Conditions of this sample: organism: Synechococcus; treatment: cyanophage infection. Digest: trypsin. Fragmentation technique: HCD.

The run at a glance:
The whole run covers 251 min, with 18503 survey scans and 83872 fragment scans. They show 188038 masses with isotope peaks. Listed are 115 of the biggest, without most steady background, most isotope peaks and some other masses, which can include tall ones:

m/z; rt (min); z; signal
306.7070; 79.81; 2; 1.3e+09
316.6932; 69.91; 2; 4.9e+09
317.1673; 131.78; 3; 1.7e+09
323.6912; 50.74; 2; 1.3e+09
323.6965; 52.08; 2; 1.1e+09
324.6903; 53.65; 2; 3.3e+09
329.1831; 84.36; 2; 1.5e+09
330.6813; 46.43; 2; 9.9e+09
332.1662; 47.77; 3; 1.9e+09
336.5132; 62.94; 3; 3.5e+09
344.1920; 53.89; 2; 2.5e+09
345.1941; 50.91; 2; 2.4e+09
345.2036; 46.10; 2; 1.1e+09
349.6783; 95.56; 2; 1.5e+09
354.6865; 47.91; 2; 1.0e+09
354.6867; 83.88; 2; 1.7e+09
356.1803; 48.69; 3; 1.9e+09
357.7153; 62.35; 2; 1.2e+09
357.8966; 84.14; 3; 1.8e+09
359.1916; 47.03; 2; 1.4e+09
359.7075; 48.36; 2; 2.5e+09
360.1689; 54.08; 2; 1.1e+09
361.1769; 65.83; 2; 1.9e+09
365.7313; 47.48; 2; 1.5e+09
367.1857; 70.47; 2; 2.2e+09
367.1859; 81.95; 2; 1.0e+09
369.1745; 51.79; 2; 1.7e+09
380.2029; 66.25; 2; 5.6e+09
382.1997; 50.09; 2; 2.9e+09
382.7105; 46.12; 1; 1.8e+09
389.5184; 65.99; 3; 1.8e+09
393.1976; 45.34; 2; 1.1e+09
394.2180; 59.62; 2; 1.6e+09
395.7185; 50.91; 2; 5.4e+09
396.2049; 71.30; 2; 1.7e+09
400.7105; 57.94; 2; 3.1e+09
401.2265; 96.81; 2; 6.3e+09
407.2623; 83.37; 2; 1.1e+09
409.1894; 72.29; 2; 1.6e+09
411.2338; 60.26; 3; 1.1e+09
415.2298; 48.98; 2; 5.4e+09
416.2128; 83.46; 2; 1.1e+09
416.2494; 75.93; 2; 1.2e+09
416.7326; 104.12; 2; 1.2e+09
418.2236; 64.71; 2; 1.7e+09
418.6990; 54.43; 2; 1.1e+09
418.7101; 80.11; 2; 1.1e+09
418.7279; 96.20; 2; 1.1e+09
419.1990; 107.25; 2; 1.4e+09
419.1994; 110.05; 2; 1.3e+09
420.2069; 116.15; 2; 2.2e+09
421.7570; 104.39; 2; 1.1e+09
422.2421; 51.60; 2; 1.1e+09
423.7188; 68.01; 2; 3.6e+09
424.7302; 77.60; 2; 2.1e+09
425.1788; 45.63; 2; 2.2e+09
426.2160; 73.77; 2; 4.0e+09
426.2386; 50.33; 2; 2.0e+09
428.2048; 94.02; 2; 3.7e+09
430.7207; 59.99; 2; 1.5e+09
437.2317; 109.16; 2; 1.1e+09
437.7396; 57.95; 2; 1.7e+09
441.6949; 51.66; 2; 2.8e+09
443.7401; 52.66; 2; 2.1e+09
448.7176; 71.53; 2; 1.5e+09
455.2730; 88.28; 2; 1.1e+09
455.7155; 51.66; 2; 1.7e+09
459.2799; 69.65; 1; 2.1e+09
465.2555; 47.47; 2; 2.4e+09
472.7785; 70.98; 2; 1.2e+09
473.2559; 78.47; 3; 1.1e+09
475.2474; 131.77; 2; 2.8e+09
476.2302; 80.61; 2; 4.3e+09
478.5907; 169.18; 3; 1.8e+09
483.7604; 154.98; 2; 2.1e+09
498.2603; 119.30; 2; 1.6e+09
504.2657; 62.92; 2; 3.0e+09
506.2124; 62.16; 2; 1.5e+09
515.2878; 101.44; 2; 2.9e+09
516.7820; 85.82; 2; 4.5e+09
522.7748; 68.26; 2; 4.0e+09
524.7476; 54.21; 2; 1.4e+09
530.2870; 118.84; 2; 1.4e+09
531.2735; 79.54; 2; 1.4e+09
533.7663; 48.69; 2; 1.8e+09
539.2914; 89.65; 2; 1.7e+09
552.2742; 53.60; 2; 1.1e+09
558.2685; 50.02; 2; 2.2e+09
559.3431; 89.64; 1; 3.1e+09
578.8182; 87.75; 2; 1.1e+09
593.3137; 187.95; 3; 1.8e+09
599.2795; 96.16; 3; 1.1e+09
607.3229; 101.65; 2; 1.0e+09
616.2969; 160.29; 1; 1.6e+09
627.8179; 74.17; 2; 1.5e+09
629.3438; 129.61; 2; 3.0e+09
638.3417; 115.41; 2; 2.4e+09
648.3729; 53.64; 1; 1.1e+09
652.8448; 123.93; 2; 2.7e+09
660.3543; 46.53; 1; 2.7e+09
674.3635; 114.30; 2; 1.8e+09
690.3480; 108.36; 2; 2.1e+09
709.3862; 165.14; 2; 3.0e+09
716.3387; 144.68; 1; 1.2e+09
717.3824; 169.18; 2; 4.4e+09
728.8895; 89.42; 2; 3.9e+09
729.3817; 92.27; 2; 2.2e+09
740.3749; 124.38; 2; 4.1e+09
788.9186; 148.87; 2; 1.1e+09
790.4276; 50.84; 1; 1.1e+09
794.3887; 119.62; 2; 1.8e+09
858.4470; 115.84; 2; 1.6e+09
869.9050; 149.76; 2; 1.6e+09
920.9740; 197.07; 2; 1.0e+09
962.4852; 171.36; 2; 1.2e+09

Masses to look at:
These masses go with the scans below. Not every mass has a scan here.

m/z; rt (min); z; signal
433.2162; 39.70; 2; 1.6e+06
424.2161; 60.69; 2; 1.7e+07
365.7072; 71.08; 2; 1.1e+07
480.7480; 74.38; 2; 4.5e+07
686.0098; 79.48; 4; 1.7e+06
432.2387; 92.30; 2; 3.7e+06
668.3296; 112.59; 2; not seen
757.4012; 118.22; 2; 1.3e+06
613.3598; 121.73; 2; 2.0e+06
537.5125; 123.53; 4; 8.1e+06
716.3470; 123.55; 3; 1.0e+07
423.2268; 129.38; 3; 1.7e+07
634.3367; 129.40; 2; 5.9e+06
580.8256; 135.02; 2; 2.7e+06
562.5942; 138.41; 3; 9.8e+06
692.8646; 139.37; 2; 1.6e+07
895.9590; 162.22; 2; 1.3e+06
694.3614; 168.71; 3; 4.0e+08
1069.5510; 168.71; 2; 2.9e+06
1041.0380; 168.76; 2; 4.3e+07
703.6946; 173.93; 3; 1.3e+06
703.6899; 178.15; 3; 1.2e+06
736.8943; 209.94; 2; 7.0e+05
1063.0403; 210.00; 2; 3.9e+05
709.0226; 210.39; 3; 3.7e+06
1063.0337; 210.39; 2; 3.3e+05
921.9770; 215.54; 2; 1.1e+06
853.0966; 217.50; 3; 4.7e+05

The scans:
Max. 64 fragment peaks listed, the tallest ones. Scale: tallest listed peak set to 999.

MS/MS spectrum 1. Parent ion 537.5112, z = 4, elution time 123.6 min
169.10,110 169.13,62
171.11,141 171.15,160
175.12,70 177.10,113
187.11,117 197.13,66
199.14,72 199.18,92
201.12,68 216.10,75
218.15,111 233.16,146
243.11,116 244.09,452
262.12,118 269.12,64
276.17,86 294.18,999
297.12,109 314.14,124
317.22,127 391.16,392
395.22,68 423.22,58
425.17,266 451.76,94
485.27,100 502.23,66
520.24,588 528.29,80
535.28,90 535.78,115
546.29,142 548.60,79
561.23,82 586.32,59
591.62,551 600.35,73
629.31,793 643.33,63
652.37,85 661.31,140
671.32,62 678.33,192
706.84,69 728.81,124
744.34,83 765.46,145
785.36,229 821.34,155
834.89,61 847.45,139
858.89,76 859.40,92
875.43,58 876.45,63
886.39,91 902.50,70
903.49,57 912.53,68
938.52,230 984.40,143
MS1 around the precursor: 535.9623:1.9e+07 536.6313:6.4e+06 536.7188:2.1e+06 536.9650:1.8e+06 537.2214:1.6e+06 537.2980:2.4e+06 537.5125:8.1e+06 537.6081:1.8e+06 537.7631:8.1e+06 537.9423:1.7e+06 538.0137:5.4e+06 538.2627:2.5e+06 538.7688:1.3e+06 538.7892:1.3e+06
Peak labels: 201.12 -> y2-NH3, 218.15 -> y2, 262.12 -> b3, 317.22 -> y3, 546.29 -> y6, 548.60 -> y15 3+, 561.23 -> y10 2+, 591.62 -> y16 3+, 629.31 -> y17 3+, 661.31 -> y7, 678.33 -> y18 3+, 821.34 -> y8, 984.40 -> y9
Candidate peptides:
1) GGFIERPVAVHYC[Carbamidomethyl]N[Deamidated]GGDVAK | high, 99%

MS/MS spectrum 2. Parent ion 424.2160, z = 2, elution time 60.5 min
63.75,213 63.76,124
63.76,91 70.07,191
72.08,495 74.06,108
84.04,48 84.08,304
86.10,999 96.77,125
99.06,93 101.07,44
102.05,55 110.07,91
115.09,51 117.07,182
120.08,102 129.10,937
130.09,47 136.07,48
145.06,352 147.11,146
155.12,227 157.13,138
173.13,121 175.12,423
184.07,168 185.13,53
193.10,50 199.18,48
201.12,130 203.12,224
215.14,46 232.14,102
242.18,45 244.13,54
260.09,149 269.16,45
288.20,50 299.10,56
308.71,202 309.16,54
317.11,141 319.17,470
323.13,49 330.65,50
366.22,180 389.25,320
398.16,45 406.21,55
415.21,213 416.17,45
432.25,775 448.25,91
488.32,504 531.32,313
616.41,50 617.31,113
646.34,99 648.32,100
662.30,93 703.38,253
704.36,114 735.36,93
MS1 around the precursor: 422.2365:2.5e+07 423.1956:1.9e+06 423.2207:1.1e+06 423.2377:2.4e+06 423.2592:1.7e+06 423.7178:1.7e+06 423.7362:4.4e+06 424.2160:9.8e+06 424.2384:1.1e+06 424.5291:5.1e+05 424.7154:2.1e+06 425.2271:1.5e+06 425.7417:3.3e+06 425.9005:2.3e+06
Peak labels: 72.08 -> V immonium, 86.10 -> L/I immonium, 117.07 -> a2, 145.06 -> b2, 173.13 -> internal-IS-CO, 175.12 -> y1, 184.07 -> b3-H2O, 201.12 -> internal-IS, 232.14 -> y2, 260.09 -> internal-SGD, 299.10 -> b4-H2O, 317.11 -> b4, 319.17 -> y3, 398.16 -> b5-H2O, 415.21 -> precursor-H2O 2+, 416.17 -> b5, 432.25 -> y4, 531.32 -> y5, 646.34 -> y6, 703.38 -> y7
Candidate peptides:
1) GSGDVISGR | high, 99%

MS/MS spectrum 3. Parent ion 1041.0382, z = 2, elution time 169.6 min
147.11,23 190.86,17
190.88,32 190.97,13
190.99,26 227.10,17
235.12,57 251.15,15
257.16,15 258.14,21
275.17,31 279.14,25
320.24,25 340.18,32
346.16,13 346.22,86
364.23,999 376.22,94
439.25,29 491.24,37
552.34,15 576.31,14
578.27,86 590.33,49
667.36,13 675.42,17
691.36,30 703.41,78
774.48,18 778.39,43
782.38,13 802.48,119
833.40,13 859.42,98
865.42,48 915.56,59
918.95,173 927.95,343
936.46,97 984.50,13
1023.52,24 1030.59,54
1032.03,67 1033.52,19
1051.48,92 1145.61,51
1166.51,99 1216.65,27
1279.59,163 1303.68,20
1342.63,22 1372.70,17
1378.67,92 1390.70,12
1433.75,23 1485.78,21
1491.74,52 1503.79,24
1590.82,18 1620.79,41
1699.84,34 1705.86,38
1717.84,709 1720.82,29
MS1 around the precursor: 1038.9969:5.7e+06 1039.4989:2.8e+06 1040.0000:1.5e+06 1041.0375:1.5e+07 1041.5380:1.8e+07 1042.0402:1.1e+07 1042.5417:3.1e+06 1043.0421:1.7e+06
Peak labels: 147.11 -> y1, 227.10 -> internal-PE, 235.12 -> internal-HP, 251.15 -> internal-LH, 257.16 -> y2-H2O, 258.14 -> y2-NH3, 275.17 -> y2, 340.18 -> internal-PEL, 346.22 -> b3-H2O, 364.23 -> b3, 376.22 -> y3, 439.25 -> internal-PELV, 491.24 -> y4, 552.34 -> internal-PELVI, 578.27 -> y5, 590.33 -> b5, 667.36 -> internal-PELVID, 691.36 -> y6, 703.41 -> b6, 774.48 -> a7, 778.39 -> y7, 802.48 -> b7, 859.42 -> y16 2+, 865.42 -> y8, 915.56 -> b8, 918.95 -> y17-H2O 2+, 927.95 -> y17 2+, 936.46 -> y9, 984.50 -> y18 2+, 1030.59 -> b9, 1032.03 -> precursor-H2O 2+, 1051.48 -> y10, 1145.61 -> b10, 1166.51 -> y11, 1216.65 -> b11, 1279.59 -> y12, 1303.68 -> b12, 1372.70 -> b13-H2O, 1378.67 -> y13, 1485.78 -> b14-H2O, 1491.74 -> y14, 1503.79 -> b14, 1590.82 -> b15, 1620.79 -> y15, 1699.84 -> y16-H2O, 1705.86 -> b16, 1717.84 -> y16
Candidate peptides:
1) LLHPELVIDDASSLSDTQK | high, 99%

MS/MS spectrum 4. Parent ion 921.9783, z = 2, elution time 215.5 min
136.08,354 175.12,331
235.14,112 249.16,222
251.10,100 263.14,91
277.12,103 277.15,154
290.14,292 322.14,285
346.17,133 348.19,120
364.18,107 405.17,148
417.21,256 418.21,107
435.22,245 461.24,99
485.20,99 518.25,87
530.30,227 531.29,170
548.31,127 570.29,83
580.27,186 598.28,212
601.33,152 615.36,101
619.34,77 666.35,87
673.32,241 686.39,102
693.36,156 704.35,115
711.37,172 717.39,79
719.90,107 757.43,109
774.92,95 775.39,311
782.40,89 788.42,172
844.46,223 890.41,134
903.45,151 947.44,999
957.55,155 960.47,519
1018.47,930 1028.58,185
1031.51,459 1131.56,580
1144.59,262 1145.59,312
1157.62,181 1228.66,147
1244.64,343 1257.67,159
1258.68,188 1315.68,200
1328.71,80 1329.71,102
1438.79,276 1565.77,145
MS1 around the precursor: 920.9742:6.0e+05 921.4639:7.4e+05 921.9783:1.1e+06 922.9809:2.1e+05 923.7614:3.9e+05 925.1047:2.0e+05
Peak labels: 175.12 -> y1, 277.12 -> b2, 405.17 -> b3, 485.20 -> b4-NH3, 598.28 -> b5-NH3, 615.36 -> y6, 686.39 -> y7, 719.90 -> y15 2+, 757.43 -> y8, 774.92 -> y16-H2O 2+, 844.46 -> y9, 957.55 -> y10, 1028.58 -> y11, 1157.62 -> y12, 1228.66 -> y13, 1438.79 -> y15
Candidate peptides:
1) FEQPLAEALSAAGVVNAR | fairly high, 90%

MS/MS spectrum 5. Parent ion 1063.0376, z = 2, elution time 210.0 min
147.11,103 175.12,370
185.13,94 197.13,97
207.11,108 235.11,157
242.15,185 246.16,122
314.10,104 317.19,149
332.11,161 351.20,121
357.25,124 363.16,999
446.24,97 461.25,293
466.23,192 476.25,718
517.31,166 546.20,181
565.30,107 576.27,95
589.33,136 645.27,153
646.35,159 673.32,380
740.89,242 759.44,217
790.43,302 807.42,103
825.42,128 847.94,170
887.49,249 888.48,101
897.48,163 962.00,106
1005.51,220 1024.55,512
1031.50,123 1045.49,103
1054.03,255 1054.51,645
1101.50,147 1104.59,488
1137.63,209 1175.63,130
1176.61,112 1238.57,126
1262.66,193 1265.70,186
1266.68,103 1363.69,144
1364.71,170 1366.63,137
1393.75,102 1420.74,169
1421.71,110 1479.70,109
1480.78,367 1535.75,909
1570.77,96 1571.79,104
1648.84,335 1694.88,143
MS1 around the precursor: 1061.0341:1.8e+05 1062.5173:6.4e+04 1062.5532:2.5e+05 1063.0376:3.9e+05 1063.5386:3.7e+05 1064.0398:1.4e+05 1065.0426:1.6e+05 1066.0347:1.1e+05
Peak labels: 175.12 -> y1, 185.13 -> internal-LA, 242.15 -> internal-QL, 246.16 -> y2, 314.10 -> b3-H2O, 317.19 -> y3, 332.11 -> b3, 517.31 -> y5, 546.20 -> b5, 645.27 -> b6, 646.35 -> y6, 740.89 -> y13 2+, 759.44 -> y7, 790.43 -> y14 2+, 847.94 -> y15 2+, 887.49 -> y8, 897.48 -> y16 2+, 962.00 -> y17 2+, 1005.51 -> y18 2+, 1024.55 -> y9, 1054.51 -> precursor-NH3 2+, 1101.50 -> b10, 1137.63 -> y10, 1238.57 -> b11, 1265.70 -> y11, 1366.63 -> b12, 1393.75 -> y12, 1479.70 -> b13, 1480.78 -> y13, 1694.88 -> y15
Candidate peptides:
1) DSEVDVSQQLHQLESLAAR | fairly high, 90%

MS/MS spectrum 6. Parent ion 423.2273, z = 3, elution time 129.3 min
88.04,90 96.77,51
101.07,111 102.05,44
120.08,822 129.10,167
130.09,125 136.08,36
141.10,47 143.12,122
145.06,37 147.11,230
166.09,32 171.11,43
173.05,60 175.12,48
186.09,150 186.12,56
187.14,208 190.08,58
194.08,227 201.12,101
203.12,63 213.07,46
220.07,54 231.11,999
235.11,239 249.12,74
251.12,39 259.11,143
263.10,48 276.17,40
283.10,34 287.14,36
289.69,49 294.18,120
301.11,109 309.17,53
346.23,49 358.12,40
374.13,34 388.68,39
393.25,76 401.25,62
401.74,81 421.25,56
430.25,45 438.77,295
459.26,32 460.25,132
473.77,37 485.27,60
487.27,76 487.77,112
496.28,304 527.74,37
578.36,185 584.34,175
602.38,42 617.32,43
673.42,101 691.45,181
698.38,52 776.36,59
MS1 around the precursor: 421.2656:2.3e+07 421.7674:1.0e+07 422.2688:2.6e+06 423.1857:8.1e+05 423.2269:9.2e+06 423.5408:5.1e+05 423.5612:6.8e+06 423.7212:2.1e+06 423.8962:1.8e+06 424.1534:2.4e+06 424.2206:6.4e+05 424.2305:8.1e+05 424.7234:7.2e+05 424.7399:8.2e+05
Peak labels: 88.04 -> D immonium, 101.07 -> Q immonium, 102.05 -> a1, 120.08 -> F immonium, 129.10 -> y1-H2O, 130.09 -> y1-NH3, 145.06 -> internal-DG-CO, 147.11 -> y1, 173.05 -> internal-DG, 186.09 -> internal-GQ, 235.11 -> internal-FD-CO, 249.12 -> a2, 259.11 -> b2-H2O, 263.10 -> internal-FD, 276.17 -> y2-H2O, 289.69 -> y4 2+, 294.18 -> y2, 301.11 -> internal-DGQ, 346.23 -> y5 2+, 374.13 -> b3-H2O, 393.25 -> y3, 401.74 -> y6-NH3 2+, 430.25 -> y7-NH3 2+, 438.77 -> y7 2+, 487.27 -> y8-H2O 2+, 487.77 -> y8-NH3 2+, 496.28 -> y8 2+, 578.36 -> y4, 691.45 -> y5
Candidate peptides:
1) EFDGQIK[Carbamidomethyl]VFK | fairly high, 90%

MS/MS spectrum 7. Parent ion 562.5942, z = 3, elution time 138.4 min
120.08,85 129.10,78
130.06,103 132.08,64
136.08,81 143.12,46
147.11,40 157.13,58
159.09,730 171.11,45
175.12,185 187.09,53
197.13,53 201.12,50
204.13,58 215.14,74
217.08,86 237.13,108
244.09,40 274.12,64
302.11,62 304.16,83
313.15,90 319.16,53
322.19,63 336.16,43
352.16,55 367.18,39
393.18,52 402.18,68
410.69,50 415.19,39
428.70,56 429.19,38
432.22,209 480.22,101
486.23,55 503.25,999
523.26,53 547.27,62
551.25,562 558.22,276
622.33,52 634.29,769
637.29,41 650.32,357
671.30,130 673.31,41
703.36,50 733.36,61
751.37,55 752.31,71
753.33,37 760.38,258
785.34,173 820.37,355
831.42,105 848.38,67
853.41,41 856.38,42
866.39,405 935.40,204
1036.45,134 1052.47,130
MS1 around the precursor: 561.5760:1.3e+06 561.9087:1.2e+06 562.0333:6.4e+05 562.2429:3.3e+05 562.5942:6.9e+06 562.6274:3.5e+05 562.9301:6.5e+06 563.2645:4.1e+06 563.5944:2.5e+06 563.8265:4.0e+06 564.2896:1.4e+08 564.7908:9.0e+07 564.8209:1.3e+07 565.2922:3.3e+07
Peak labels: 143.12 -> internal-AV-CO, 159.09 -> W immonium, 171.11 -> internal-AV, 175.12 -> y1, 201.12 -> internal-VT, 217.08 -> internal-TD, 237.13 -> b2, 244.09 -> internal-DGA, 274.12 -> internal-DW-CO, 302.11 -> internal-DW, 304.16 -> y2, 352.16 -> b3, 367.18 -> b8-H2O 2+, 402.18 -> y6-NH3 2+, 410.69 -> y6 2+, 415.19 -> y3-NH3, 432.22 -> y3, 480.22 -> b5, 486.23 -> y4-NH3, 503.25 -> y4, 523.26 -> a6, 551.25 -> b6, 622.33 -> a7, 634.29 -> y5, 650.32 -> b7, 733.36 -> b8-H2O, 751.37 -> b8, 785.34 -> y14-NH3 2+, 820.37 -> y6, 848.38 -> b9-H2O, 866.39 -> b9, 935.40 -> y7, 1036.45 -> y8, 1052.47 -> b10
Candidate peptides:
1) VHDGAAVTDWMAQER | high, 99%

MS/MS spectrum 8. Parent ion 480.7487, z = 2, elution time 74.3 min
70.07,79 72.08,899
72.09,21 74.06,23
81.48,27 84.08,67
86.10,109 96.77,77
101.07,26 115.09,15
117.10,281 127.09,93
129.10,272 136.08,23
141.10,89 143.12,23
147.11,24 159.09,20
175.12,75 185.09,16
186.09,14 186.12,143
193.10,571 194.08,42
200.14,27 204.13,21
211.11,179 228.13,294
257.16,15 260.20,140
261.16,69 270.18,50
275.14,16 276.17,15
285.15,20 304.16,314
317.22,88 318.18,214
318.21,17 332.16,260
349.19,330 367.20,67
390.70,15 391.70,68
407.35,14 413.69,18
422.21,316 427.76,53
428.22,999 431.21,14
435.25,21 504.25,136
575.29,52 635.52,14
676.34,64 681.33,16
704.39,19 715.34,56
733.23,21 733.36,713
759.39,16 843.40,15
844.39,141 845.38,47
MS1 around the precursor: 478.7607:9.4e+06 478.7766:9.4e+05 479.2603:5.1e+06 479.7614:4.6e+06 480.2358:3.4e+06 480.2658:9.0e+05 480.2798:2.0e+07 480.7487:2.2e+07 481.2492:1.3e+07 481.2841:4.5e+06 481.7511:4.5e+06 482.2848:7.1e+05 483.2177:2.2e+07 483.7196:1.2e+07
Peak labels: 72.08 -> V immonium, 74.06 -> T immonium, 84.08 -> K-NH3 immonium, 101.07 -> Q immonium, 129.10 -> y1-H2O, 147.11 -> y1, 159.09 -> W immonium, 186.09 -> internal-QG, 186.12 -> y2-H2O, 200.14 -> a2, 204.13 -> y2, 211.11 -> b2-NH3, 228.13 -> b2, 257.16 -> a3, 261.16 -> y3, 285.15 -> b3, 318.18 -> y4, 422.21 -> y9-H2O 2+, 431.21 -> y9 2+, 504.25 -> y5, 575.29 -> y6, 676.34 -> y7, 715.34 -> y8-H2O, 733.36 -> y8, 843.40 -> y9-H2O, 844.39 -> y9-NH3
Candidate peptides:
1) VQGTAWGGGK | high, 99%

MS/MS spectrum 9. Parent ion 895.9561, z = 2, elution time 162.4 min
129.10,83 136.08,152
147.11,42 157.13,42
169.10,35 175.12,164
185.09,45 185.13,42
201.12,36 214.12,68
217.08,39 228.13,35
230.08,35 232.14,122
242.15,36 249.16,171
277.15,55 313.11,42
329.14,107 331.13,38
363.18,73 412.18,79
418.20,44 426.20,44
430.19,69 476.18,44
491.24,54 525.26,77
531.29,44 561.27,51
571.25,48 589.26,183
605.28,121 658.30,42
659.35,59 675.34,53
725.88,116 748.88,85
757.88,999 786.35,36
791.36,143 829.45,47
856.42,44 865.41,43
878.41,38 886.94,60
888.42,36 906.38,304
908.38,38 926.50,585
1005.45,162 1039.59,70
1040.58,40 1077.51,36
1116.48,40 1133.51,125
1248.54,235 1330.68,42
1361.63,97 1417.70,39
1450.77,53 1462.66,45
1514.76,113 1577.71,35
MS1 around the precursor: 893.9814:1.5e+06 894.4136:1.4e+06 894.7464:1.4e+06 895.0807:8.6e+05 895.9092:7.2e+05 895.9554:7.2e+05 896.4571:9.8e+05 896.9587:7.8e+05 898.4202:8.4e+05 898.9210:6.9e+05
Peak labels: 136.08 -> Y immonium, 175.12 -> y1, 185.09 -> internal-PS, 242.15 -> internal-LQ, 249.16 -> a2, 277.15 -> b2, 418.20 -> y3, 476.18 -> internal-PSGSM[Oxidation], 531.29 -> y4, 589.26 -> internal-PSGSM[Oxidation]L, 659.35 -> y5, 725.88 -> y14-CH4SO 2+, 748.88 -> y14-H2O 2+, 757.88 -> y14 2+, 829.45 -> y7, 865.41 -> b8, 926.50 -> y8, 1039.59 -> y9, 1330.68 -> y12, 1417.70 -> y13, 1514.76 -> y14
Candidate peptides:
1) YIPSGSM[Oxidation]LPGLQIQDR | high, 99%
Probably mixed in: VNDTLDQVDWNQMGR, charge 2, m/z 895.91; its peaks: 214.12 -> b2, 232.14 -> y2, 329.14 -> b3, 363.18 -> y3, 430.19 -> b4, 491.24 -> y4, 605.28 -> y5, 658.30 -> b6, 791.36 -> y6, 906.38 -> y7, 1005.45 -> y8, 1133.51 -> y9, 1248.54 -> y10, 1361.63 -> y11, 1462.66 -> y12

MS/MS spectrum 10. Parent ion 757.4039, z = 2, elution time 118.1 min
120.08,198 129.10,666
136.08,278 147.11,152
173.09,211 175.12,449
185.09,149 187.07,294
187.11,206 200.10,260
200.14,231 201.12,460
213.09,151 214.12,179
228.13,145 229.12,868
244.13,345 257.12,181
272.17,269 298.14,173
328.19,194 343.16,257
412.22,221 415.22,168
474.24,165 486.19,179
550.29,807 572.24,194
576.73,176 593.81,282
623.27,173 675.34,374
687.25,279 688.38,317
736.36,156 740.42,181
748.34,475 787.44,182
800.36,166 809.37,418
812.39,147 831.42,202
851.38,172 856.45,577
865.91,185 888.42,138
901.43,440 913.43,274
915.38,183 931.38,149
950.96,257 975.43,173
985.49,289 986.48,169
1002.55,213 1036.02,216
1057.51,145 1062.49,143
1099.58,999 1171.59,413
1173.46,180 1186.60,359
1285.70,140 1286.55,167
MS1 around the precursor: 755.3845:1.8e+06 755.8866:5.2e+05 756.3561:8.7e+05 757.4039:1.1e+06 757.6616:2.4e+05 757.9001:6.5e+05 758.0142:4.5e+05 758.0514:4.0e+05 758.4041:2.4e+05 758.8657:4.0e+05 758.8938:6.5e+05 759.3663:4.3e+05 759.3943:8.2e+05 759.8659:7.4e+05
Peak labels: 175.12 -> y1, 201.12 -> a2, 228.13 -> internal-GAV, 229.12 -> b2, 328.19 -> b3, 412.22 -> internal-PSGAV, 415.22 -> b4, 474.24 -> y4, 550.29 -> y11 2+, 593.81 -> y12 2+, 688.38 -> y6, 787.44 -> y7, 985.49 -> y10-NH3, 1002.55 -> y10, 1099.58 -> y11, 1186.60 -> y12, 1285.70 -> y13
Candidate peptides:
1) VEVSPSGAVTLNGQR | high, 99%

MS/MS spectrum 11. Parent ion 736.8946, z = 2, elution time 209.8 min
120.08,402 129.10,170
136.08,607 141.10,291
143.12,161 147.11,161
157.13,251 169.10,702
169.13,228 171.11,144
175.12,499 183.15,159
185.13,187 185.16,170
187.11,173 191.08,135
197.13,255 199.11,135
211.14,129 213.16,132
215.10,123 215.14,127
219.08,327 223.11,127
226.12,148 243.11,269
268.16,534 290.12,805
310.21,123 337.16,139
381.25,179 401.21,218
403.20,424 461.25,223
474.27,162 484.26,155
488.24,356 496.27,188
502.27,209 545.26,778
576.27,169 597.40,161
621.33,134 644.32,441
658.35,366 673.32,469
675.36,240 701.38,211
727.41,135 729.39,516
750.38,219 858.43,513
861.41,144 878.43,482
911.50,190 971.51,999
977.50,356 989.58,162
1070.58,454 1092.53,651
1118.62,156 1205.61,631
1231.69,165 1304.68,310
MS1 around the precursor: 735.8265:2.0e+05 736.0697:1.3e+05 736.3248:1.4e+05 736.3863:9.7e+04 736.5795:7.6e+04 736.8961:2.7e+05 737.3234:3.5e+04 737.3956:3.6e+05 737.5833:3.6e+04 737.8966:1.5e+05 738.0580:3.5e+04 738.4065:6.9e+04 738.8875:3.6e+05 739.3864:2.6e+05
Peak labels: 120.08 -> F immonium, 141.10 -> a2, 169.10 -> b2, 175.12 -> y1, 268.16 -> b3, 310.21 -> internal-PVL, 381.25 -> b4, 474.27 -> y4, 496.27 -> b5, 621.33 -> y5, 701.38 -> y12 2+, 750.38 -> y6, 861.41 -> y7-NH3, 878.43 -> y7, 977.50 -> y8, 1092.53 -> y9, 1205.61 -> y10, 1304.68 -> y11
Candidate peptides:
1) APVLDVQEFLADR | fairly high, 90%

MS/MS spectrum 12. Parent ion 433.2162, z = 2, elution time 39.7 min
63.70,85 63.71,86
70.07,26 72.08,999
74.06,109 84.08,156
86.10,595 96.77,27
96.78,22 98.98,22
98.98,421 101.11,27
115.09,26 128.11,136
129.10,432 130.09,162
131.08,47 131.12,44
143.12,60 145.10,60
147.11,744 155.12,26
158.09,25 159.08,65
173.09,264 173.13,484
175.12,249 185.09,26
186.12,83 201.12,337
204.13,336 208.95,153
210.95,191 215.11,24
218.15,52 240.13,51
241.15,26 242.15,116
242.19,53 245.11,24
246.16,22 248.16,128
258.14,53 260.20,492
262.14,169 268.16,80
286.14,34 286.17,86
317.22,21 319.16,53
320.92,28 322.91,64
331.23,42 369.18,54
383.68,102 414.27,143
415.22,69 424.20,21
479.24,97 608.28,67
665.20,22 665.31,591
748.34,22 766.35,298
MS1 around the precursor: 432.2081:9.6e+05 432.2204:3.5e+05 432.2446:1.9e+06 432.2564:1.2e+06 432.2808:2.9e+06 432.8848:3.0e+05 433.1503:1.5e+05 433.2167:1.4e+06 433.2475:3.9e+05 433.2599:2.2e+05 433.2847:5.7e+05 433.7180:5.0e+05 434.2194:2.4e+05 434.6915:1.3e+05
Peak labels: 72.08 -> V immonium, 74.06 -> T immonium, 84.08 -> K-NH3 immonium, 101.11 -> K immonium, 129.10 -> y1-H2O, 130.09 -> y1-NH3, 131.08 -> internal-TG-CO, 147.11 -> y1, 159.08 -> internal-TG, 173.13 -> a2, 201.12 -> b2, 240.13 -> b3-H2O, 248.16 -> y2, 258.14 -> b3, 383.68 -> y8 2+, 424.20 -> precursor-H2O 2+, 479.24 -> y5, 608.28 -> y6, 665.31 -> y7, 748.34 -> y8-H2O, 766.35 -> y8
Candidate peptides:
1) VTGEGSSTK | high, 99%

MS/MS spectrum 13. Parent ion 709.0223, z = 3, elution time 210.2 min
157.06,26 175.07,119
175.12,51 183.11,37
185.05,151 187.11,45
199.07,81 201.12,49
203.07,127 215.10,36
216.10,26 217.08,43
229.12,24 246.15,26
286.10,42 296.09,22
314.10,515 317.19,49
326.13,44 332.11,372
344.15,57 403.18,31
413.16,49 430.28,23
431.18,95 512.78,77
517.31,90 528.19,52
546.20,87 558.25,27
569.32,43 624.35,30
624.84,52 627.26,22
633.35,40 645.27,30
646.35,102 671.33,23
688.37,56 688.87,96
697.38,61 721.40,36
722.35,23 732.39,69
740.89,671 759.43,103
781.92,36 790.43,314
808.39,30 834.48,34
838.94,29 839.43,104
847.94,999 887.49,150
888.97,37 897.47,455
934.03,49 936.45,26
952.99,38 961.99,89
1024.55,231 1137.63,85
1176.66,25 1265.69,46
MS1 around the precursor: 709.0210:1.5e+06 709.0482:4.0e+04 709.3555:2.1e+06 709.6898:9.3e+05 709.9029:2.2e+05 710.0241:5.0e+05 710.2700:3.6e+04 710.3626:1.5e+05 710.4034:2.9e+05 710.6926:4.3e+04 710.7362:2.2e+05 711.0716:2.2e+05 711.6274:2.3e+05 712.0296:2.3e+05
Same neutral mass as scan 5, at another charge and at about the same time. Shared peaks include that scan's y9, y10, y11, y13 2+, y14 2+, y15 2+, y16 2+ and y17 2+.
Peak labels: 175.07 -> a2, 175.12 -> y1, 183.11 -> internal-SL-H2O, 185.05 -> b2-H2O, 187.11 -> internal-VS, 199.07 -> internal-SE-H2O, 201.12 -> internal-SL, 203.07 -> b2, 215.10 -> internal-VD, 216.10 -> internal-SQ, 217.08 -> internal-SE, 229.12 -> internal-EV, 246.15 -> y2, 314.10 -> b3-H2O, 317.19 -> y3, 332.11 -> b3, 403.18 -> a4, 413.16 -> b4-H2O, 430.28 -> y4, 431.18 -> b4, 512.78 -> y9 2+, 517.31 -> y5, 528.19 -> b5-H2O, 546.20 -> b5, 569.32 -> y10 2+, 624.35 -> y11-H2O 2+, 624.84 -> y11-NH3 2+, 627.26 -> b6-H2O, 633.35 -> y11 2+, 645.27 -> b6, 646.35 -> y6, 688.37 -> y12-H2O 2+, 688.87 -> y12-NH3 2+, 697.38 -> y12 2+, 732.39 -> y13-NH3 2+, 740.89 -> y13 2+, 759.43 -> y7, 781.92 -> y14-NH3 2+, 790.43 -> y14 2+, 838.94 -> y15-H2O 2+, 839.43 -> y15-NH3 2+, 847.94 -> y15 2+, 887.49 -> y8, 888.97 -> y16-NH3 2+, 897.47 -> y16 2+, 952.99 -> y17-H2O 2+, 961.99 -> y17 2+, 1024.55 -> y9, 1137.63 -> y10, 1265.69 -> y11
Candidate peptides:
1) DSEVDVSQQLHQLESLAAR | high, 99%

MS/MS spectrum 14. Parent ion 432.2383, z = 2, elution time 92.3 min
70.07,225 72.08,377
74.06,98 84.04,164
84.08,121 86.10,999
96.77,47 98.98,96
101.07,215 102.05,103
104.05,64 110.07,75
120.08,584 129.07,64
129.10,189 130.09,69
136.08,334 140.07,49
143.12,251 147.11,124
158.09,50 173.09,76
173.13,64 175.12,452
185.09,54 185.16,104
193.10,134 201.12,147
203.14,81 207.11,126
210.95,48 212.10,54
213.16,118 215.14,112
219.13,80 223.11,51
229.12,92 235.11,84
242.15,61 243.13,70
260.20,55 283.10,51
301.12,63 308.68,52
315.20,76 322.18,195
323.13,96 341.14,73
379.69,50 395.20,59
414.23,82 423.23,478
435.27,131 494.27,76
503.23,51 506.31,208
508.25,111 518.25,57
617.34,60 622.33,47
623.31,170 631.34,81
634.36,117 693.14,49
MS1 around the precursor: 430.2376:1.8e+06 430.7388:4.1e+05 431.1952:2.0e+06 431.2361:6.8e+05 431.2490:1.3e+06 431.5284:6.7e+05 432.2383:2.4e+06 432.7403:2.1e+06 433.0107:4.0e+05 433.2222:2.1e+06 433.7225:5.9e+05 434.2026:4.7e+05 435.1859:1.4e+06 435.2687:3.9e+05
Peak labels: 72.08 -> V immonium, 84.04 -> Q-NH3 immonium, 86.10 -> L/I immonium, 101.07 -> a2, 129.07 -> b2, 136.08 -> Y immonium, 158.09 -> y1-NH3, 175.12 -> y1, 242.15 -> b3, 395.20 -> y3, 423.23 -> precursor-H2O 2+, 494.27 -> y4, 622.33 -> y5
Candidate peptides:
1) GALQVGYR | fairly high, 95%

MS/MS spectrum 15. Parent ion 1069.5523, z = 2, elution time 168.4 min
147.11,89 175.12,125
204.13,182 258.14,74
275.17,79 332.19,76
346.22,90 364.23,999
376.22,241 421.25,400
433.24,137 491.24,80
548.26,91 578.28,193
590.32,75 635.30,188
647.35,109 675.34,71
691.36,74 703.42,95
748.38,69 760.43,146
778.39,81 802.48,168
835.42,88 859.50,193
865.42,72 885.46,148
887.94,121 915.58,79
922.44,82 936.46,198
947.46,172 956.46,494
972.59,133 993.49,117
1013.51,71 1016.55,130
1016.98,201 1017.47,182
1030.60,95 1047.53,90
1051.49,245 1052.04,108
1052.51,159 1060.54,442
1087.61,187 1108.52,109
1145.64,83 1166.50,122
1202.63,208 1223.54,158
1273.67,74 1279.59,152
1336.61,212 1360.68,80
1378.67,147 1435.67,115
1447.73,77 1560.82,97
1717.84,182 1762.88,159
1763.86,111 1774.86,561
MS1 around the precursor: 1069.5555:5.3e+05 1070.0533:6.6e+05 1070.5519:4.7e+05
Relative to scan 3, this peptide measures about 57.03 Da heavier. The peaks in common include scan 3's y6, y7, y8, y9, y10, y11, y12 and y13. Shifted by that mass: scan 3's b5 to 647.35, b6 to 760.43, b7 to 859.50, b8 to 972.59, b9 to 1087.61.
Peak labels: 147.11 -> y1, 258.14 -> y2-NH3, 275.17 -> y2, 346.22 -> b3-H2O, 364.23 -> b3, 376.22 -> y3, 491.24 -> y4, 578.28 -> y5, 647.35 -> b5, 691.36 -> y6, 760.43 -> b6, 778.39 -> y7, 859.50 -> b7, 865.42 -> y8, 887.94 -> y16 2+, 936.46 -> y9, 947.46 -> y17-H2O 2+, 956.46 -> y17 2+, 972.59 -> b8, 1051.49 -> y10, 1060.54 -> precursor-H2O 2+, 1087.61 -> b9, 1166.50 -> y11, 1202.63 -> b10, 1273.67 -> b11, 1279.59 -> y12, 1378.67 -> y13, 1447.73 -> b13, 1560.82 -> b14, 1762.88 -> b16, 1774.86 -> y16
Candidate peptides:
1) LLHPE[Carbamidomethyl]LVIDDASSLSDTQK | medium, 65%

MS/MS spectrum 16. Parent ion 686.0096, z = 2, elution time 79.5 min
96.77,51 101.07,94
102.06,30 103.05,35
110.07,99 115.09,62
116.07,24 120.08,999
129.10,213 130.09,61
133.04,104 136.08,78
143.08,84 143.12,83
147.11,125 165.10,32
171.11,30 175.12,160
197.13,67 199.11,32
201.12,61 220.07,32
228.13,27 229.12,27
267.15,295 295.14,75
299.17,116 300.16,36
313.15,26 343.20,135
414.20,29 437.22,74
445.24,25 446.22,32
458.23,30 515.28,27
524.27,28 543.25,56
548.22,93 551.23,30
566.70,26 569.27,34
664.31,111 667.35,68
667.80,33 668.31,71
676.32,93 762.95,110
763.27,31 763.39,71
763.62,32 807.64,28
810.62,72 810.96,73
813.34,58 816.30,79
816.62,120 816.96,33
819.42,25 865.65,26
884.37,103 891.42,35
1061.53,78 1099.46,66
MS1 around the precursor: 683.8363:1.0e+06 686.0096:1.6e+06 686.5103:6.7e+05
Peak labels: no ion series assigned
Candidate peptides: none found

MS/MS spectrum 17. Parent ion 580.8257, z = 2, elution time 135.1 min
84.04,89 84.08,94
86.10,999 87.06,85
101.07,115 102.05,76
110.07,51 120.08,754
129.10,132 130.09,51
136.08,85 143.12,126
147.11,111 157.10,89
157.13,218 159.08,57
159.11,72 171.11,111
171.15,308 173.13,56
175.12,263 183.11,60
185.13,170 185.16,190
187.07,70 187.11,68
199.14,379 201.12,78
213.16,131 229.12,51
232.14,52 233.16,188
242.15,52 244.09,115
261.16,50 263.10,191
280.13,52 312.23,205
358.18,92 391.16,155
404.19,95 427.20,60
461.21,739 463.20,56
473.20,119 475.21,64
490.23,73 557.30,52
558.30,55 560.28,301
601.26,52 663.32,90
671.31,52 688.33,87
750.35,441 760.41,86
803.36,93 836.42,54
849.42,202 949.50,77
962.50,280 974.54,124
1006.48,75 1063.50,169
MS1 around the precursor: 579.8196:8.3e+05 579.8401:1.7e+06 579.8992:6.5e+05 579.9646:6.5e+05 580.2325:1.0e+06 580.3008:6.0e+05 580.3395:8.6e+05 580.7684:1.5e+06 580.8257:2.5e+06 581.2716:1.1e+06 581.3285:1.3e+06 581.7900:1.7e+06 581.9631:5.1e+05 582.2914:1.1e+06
Peak labels: 86.10 -> L/I immonium, 171.15 -> a2, 175.12 -> y1, 199.14 -> b2, 232.14 -> y2, 312.23 -> b3, 463.20 -> y4, 663.32 -> y6, 750.35 -> y7, 849.42 -> y8, 962.50 -> y9
Candidate peptides:
1) VVLVSSLC[Carbamidomethyl]AGR | high, 99%

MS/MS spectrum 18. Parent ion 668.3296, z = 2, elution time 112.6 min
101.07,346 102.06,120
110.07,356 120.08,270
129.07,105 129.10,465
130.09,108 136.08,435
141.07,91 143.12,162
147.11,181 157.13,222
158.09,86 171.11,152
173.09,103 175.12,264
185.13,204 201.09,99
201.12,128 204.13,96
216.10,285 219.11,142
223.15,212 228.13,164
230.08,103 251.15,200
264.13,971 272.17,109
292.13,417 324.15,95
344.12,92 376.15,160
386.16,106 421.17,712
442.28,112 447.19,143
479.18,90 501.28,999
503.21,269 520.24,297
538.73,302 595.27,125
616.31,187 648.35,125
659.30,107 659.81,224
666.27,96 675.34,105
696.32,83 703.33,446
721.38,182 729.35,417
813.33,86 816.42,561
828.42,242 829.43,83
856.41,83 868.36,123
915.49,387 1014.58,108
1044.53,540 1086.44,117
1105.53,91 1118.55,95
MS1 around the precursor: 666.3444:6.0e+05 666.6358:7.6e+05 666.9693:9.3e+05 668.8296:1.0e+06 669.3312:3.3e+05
Peak labels: 101.07 -> a1, 102.06 -> E immonium, 129.07 -> b1, 136.08 -> Y immonium, 158.09 -> y1-NH3, 175.12 -> y1, 201.12 -> internal-LS, 264.13 -> a2, 292.13 -> b2, 421.17 -> b3, 501.28 -> y4, 520.24 -> b4, 616.31 -> y5, 659.81 -> precursor-NH3 2+, 703.33 -> y6, 816.42 -> y7, 915.49 -> y8, 1044.53 -> y9
Candidate peptides:
1) [Carbamidomethyl]-AYEVLSDPQTR | medium, 80%

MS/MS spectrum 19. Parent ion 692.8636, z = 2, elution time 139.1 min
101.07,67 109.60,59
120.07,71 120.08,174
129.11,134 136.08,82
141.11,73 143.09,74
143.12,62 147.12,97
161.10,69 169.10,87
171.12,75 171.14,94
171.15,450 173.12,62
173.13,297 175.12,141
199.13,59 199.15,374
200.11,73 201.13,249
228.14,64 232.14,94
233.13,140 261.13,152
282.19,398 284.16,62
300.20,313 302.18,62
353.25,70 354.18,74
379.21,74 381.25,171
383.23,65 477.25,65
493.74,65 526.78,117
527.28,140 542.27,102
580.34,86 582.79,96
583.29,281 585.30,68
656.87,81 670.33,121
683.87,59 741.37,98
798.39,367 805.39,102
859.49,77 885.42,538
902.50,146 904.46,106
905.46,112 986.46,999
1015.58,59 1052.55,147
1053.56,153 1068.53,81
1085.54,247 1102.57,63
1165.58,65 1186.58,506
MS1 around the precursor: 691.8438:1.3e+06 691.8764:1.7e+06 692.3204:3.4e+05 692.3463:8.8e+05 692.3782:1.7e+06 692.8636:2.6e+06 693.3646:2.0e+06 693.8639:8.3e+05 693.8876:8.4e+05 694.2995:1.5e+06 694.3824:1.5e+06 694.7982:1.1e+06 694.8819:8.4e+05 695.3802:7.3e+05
Peak labels: 232.14 -> y2, 379.21 -> y3, 381.25 -> b4-H2O, 493.74 -> y9 2+, 542.27 -> y4, 670.33 -> y5, 741.37 -> y6, 798.39 -> y7, 885.42 -> y8, 986.46 -> y9, 1085.54 -> y10, 1186.58 -> y11
Candidate peptides:
1) VVTVTSGAQYFGR | high, 99%

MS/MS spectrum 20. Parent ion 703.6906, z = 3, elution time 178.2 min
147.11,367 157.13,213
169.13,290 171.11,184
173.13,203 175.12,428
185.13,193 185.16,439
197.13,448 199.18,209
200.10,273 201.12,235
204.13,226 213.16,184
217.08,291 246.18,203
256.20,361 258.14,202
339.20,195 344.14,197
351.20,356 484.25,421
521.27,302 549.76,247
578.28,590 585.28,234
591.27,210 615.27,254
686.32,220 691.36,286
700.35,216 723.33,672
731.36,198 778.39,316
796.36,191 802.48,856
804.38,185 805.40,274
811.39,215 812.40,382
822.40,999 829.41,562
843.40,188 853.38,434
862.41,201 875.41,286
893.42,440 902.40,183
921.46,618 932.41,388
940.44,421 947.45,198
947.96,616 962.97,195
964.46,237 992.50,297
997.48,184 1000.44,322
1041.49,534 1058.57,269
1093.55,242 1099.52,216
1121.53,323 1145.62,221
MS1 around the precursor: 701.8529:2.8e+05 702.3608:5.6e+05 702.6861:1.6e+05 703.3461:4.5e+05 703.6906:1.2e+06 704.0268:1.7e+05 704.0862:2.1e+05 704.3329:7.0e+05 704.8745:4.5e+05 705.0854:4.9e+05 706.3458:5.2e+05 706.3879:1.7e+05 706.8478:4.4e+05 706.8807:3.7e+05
Peak labels: 147.11 -> y1, 199.18 -> a2, 258.14 -> y2-NH3, 578.28 -> y5, 691.36 -> y6, 778.39 -> y7, 802.48 -> b7, 875.41 -> y8-H2O, 893.42 -> y8, 964.46 -> y9, 1145.62 -> b10
Candidate peptides:
1) LLHPELVIDDAS[Formyl]SLSDTQK | low, 40%

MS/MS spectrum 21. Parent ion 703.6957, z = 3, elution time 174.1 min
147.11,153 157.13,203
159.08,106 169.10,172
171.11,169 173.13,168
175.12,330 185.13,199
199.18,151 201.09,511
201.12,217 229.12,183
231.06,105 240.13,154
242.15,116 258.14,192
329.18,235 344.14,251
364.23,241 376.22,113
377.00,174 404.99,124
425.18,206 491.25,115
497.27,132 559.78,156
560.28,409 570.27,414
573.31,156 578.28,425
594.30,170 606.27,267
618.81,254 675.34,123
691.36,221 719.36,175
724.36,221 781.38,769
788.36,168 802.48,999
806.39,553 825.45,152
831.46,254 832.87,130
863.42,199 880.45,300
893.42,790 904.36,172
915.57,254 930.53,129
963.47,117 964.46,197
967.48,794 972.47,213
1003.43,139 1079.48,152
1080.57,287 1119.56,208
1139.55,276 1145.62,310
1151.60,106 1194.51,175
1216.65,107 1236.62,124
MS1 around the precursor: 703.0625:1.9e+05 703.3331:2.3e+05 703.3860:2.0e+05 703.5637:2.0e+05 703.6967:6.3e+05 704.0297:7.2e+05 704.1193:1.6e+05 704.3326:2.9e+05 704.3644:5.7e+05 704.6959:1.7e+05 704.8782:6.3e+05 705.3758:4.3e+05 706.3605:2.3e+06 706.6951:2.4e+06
Against scan 3, the neutral mass is about 28.00 Da heavier. Shared peaks include scan 3's b8, b10, b11, y1, y3, y4, y5 and y6. Shifted by that mass: scan 3's y7 to 806.39, y8 to 893.42, y9 to 964.46, y10 to 1079.48, y11 to 1194.51.
Peak labels: 147.11 -> y1, 199.18 -> a2, 258.14 -> y2-NH3, 344.14 -> internal-IDD, 364.23 -> b3, 376.22 -> y3, 491.25 -> y4, 573.31 -> b10 2+, 578.28 -> y5, 691.36 -> y6, 802.48 -> b7, 806.39 -> y7, 893.42 -> y8, 915.57 -> b8, 964.46 -> y9, 1079.48 -> y10, 1145.62 -> b10, 1194.51 -> y11, 1216.65 -> b11
Candidate peptides:
1) LLHPELVIDDASS[Formyl]LSDTQK | medium, 70%
2) LLHPELVIDDASSLS[Formyl]DTQK | very low, 20%
The peaks do not settle the modification site.

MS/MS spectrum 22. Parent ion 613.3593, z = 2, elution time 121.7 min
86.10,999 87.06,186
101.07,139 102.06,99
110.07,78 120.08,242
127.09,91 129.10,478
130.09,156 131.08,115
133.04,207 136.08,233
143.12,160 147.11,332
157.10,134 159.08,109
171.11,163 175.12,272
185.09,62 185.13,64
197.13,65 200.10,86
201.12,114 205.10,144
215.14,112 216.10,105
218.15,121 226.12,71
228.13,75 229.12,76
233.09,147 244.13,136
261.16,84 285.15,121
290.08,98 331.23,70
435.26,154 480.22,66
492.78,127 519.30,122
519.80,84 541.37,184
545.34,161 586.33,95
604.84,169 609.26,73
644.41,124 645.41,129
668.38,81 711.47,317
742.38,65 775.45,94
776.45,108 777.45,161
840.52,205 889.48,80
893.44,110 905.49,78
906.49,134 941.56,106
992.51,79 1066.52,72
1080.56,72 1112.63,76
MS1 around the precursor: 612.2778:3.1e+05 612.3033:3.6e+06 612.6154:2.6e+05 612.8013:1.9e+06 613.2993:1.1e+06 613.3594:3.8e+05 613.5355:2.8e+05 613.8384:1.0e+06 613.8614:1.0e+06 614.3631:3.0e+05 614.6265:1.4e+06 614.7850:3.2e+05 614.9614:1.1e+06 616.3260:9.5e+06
Peak labels: 86.10 -> L/I immonium, 87.06 -> N immonium, 102.06 -> E immonium, 129.10 -> y1-H2O, 130.09 -> y1-NH3, 143.12 -> a2, 147.11 -> y1, 171.11 -> b2, 201.12 -> y2-NH3, 218.15 -> y2, 285.15 -> b3, 331.23 -> y3, 519.30 -> y10-H2O 2+, 519.80 -> y10-NH3 2+, 541.37 -> y5, 604.84 -> precursor-NH3 2+, 711.47 -> y7, 840.52 -> y8, 941.56 -> y9, 1112.63 -> y11
Candidate peptides:
1) LGNTEVAPIIAK | high, 99%

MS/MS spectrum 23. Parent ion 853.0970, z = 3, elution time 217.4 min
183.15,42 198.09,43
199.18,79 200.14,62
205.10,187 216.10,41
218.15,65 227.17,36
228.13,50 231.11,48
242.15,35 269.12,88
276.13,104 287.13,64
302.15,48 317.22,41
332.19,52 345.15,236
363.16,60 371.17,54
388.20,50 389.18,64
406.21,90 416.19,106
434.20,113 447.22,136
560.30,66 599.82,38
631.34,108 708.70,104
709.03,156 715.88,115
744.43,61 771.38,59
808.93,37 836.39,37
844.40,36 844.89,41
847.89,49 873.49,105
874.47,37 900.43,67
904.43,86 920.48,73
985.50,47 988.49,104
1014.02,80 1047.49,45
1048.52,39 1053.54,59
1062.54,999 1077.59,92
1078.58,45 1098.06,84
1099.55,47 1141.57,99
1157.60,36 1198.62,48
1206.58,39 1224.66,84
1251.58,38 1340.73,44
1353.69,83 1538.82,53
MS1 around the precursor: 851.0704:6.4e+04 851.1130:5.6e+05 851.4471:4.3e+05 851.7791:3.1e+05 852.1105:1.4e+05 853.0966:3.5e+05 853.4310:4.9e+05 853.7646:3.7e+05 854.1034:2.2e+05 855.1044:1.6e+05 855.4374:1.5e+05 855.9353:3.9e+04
Peak labels: 198.09 -> internal-GAS-H2O, 200.14 -> y2-H2O, 205.10 -> b2, 216.10 -> internal-GAS, 218.15 -> y2, 228.13 -> internal-NL, 276.13 -> b3, 287.13 -> internal-GASA, 317.22 -> y3, 345.15 -> b4-H2O, 363.16 -> b4, 406.21 -> a5, 416.19 -> b5-H2O, 434.20 -> b5, 873.49 -> y8, 985.50 -> y17 2+, 1014.02 -> y18 2+, 1053.54 -> y19-H2O 2+, 1062.54 -> y19 2+, 1077.59 -> y10, 1098.06 -> y20 2+, 1141.57 -> y21 2+, 1224.66 -> y11, 1353.69 -> y12, 1538.82 -> y13
Candidate peptides:
1) FGASAPGGTC[Carbamidomethyl]LK[Carbamidomethyl]EFGFTVENLVAK | fairly high, 85%

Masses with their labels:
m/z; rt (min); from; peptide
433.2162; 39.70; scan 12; VTGEGSSTK
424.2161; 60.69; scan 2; GSGDVISGR
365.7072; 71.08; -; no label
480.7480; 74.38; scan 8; VQGTAWGGGK
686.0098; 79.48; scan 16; no label
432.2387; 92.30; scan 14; GALQVGYR
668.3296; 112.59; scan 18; [Carbamidomethyl]-AYEVLSDPQTR (uncertain)
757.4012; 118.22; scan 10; VEVSPSGAVTLNGQR
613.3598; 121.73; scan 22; LGNTEVAPIIAK
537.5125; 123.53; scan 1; GGFIERPVAVHYC[Carbamidomethyl]N[Deamidated]GGDVAK
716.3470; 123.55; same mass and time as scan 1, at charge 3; GGFIERPVAVHYC[Carbamidomethyl]N[Deamidated]GGDVAK
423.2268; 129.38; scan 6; EFDGQIK[Carbamidomethyl]VFK
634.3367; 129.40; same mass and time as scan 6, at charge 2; EFDGQIK[Carbamidomethyl]VFK
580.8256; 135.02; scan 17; VVLVSSLC[Carbamidomethyl]AGR
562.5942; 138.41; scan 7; VHDGAAVTDWMAQER
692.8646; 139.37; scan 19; VVTVTSGAQYFGR
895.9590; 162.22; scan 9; YIPSGSM[Oxidation]LPGLQIQDR
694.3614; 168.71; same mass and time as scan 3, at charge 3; LLHPELVIDDASSLSDTQK
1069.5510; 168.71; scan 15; LLHPE[Carbamidomethyl]LVIDDASSLSDTQK (uncertain)
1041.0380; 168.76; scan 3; LLHPELVIDDASSLSDTQK
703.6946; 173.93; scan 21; LLHPELVIDDASS[Formyl]LSDTQK (site uncertain)
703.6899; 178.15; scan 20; LLHPELVIDDAS[Formyl]SLSDTQK (only a guess)
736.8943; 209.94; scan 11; APVLDVQEFLADR
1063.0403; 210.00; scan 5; DSEVDVSQQLHQLESLAAR
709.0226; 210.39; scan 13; DSEVDVSQQLHQLESLAAR
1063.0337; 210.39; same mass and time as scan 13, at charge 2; DSEVDVSQQLHQLESLAAR
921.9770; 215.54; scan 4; FEQPLAEALSAAGVVNAR
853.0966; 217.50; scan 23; FGASAPGGTC[Carbamidomethyl]LK[Carbamidomethyl]EFGFTVENLVAK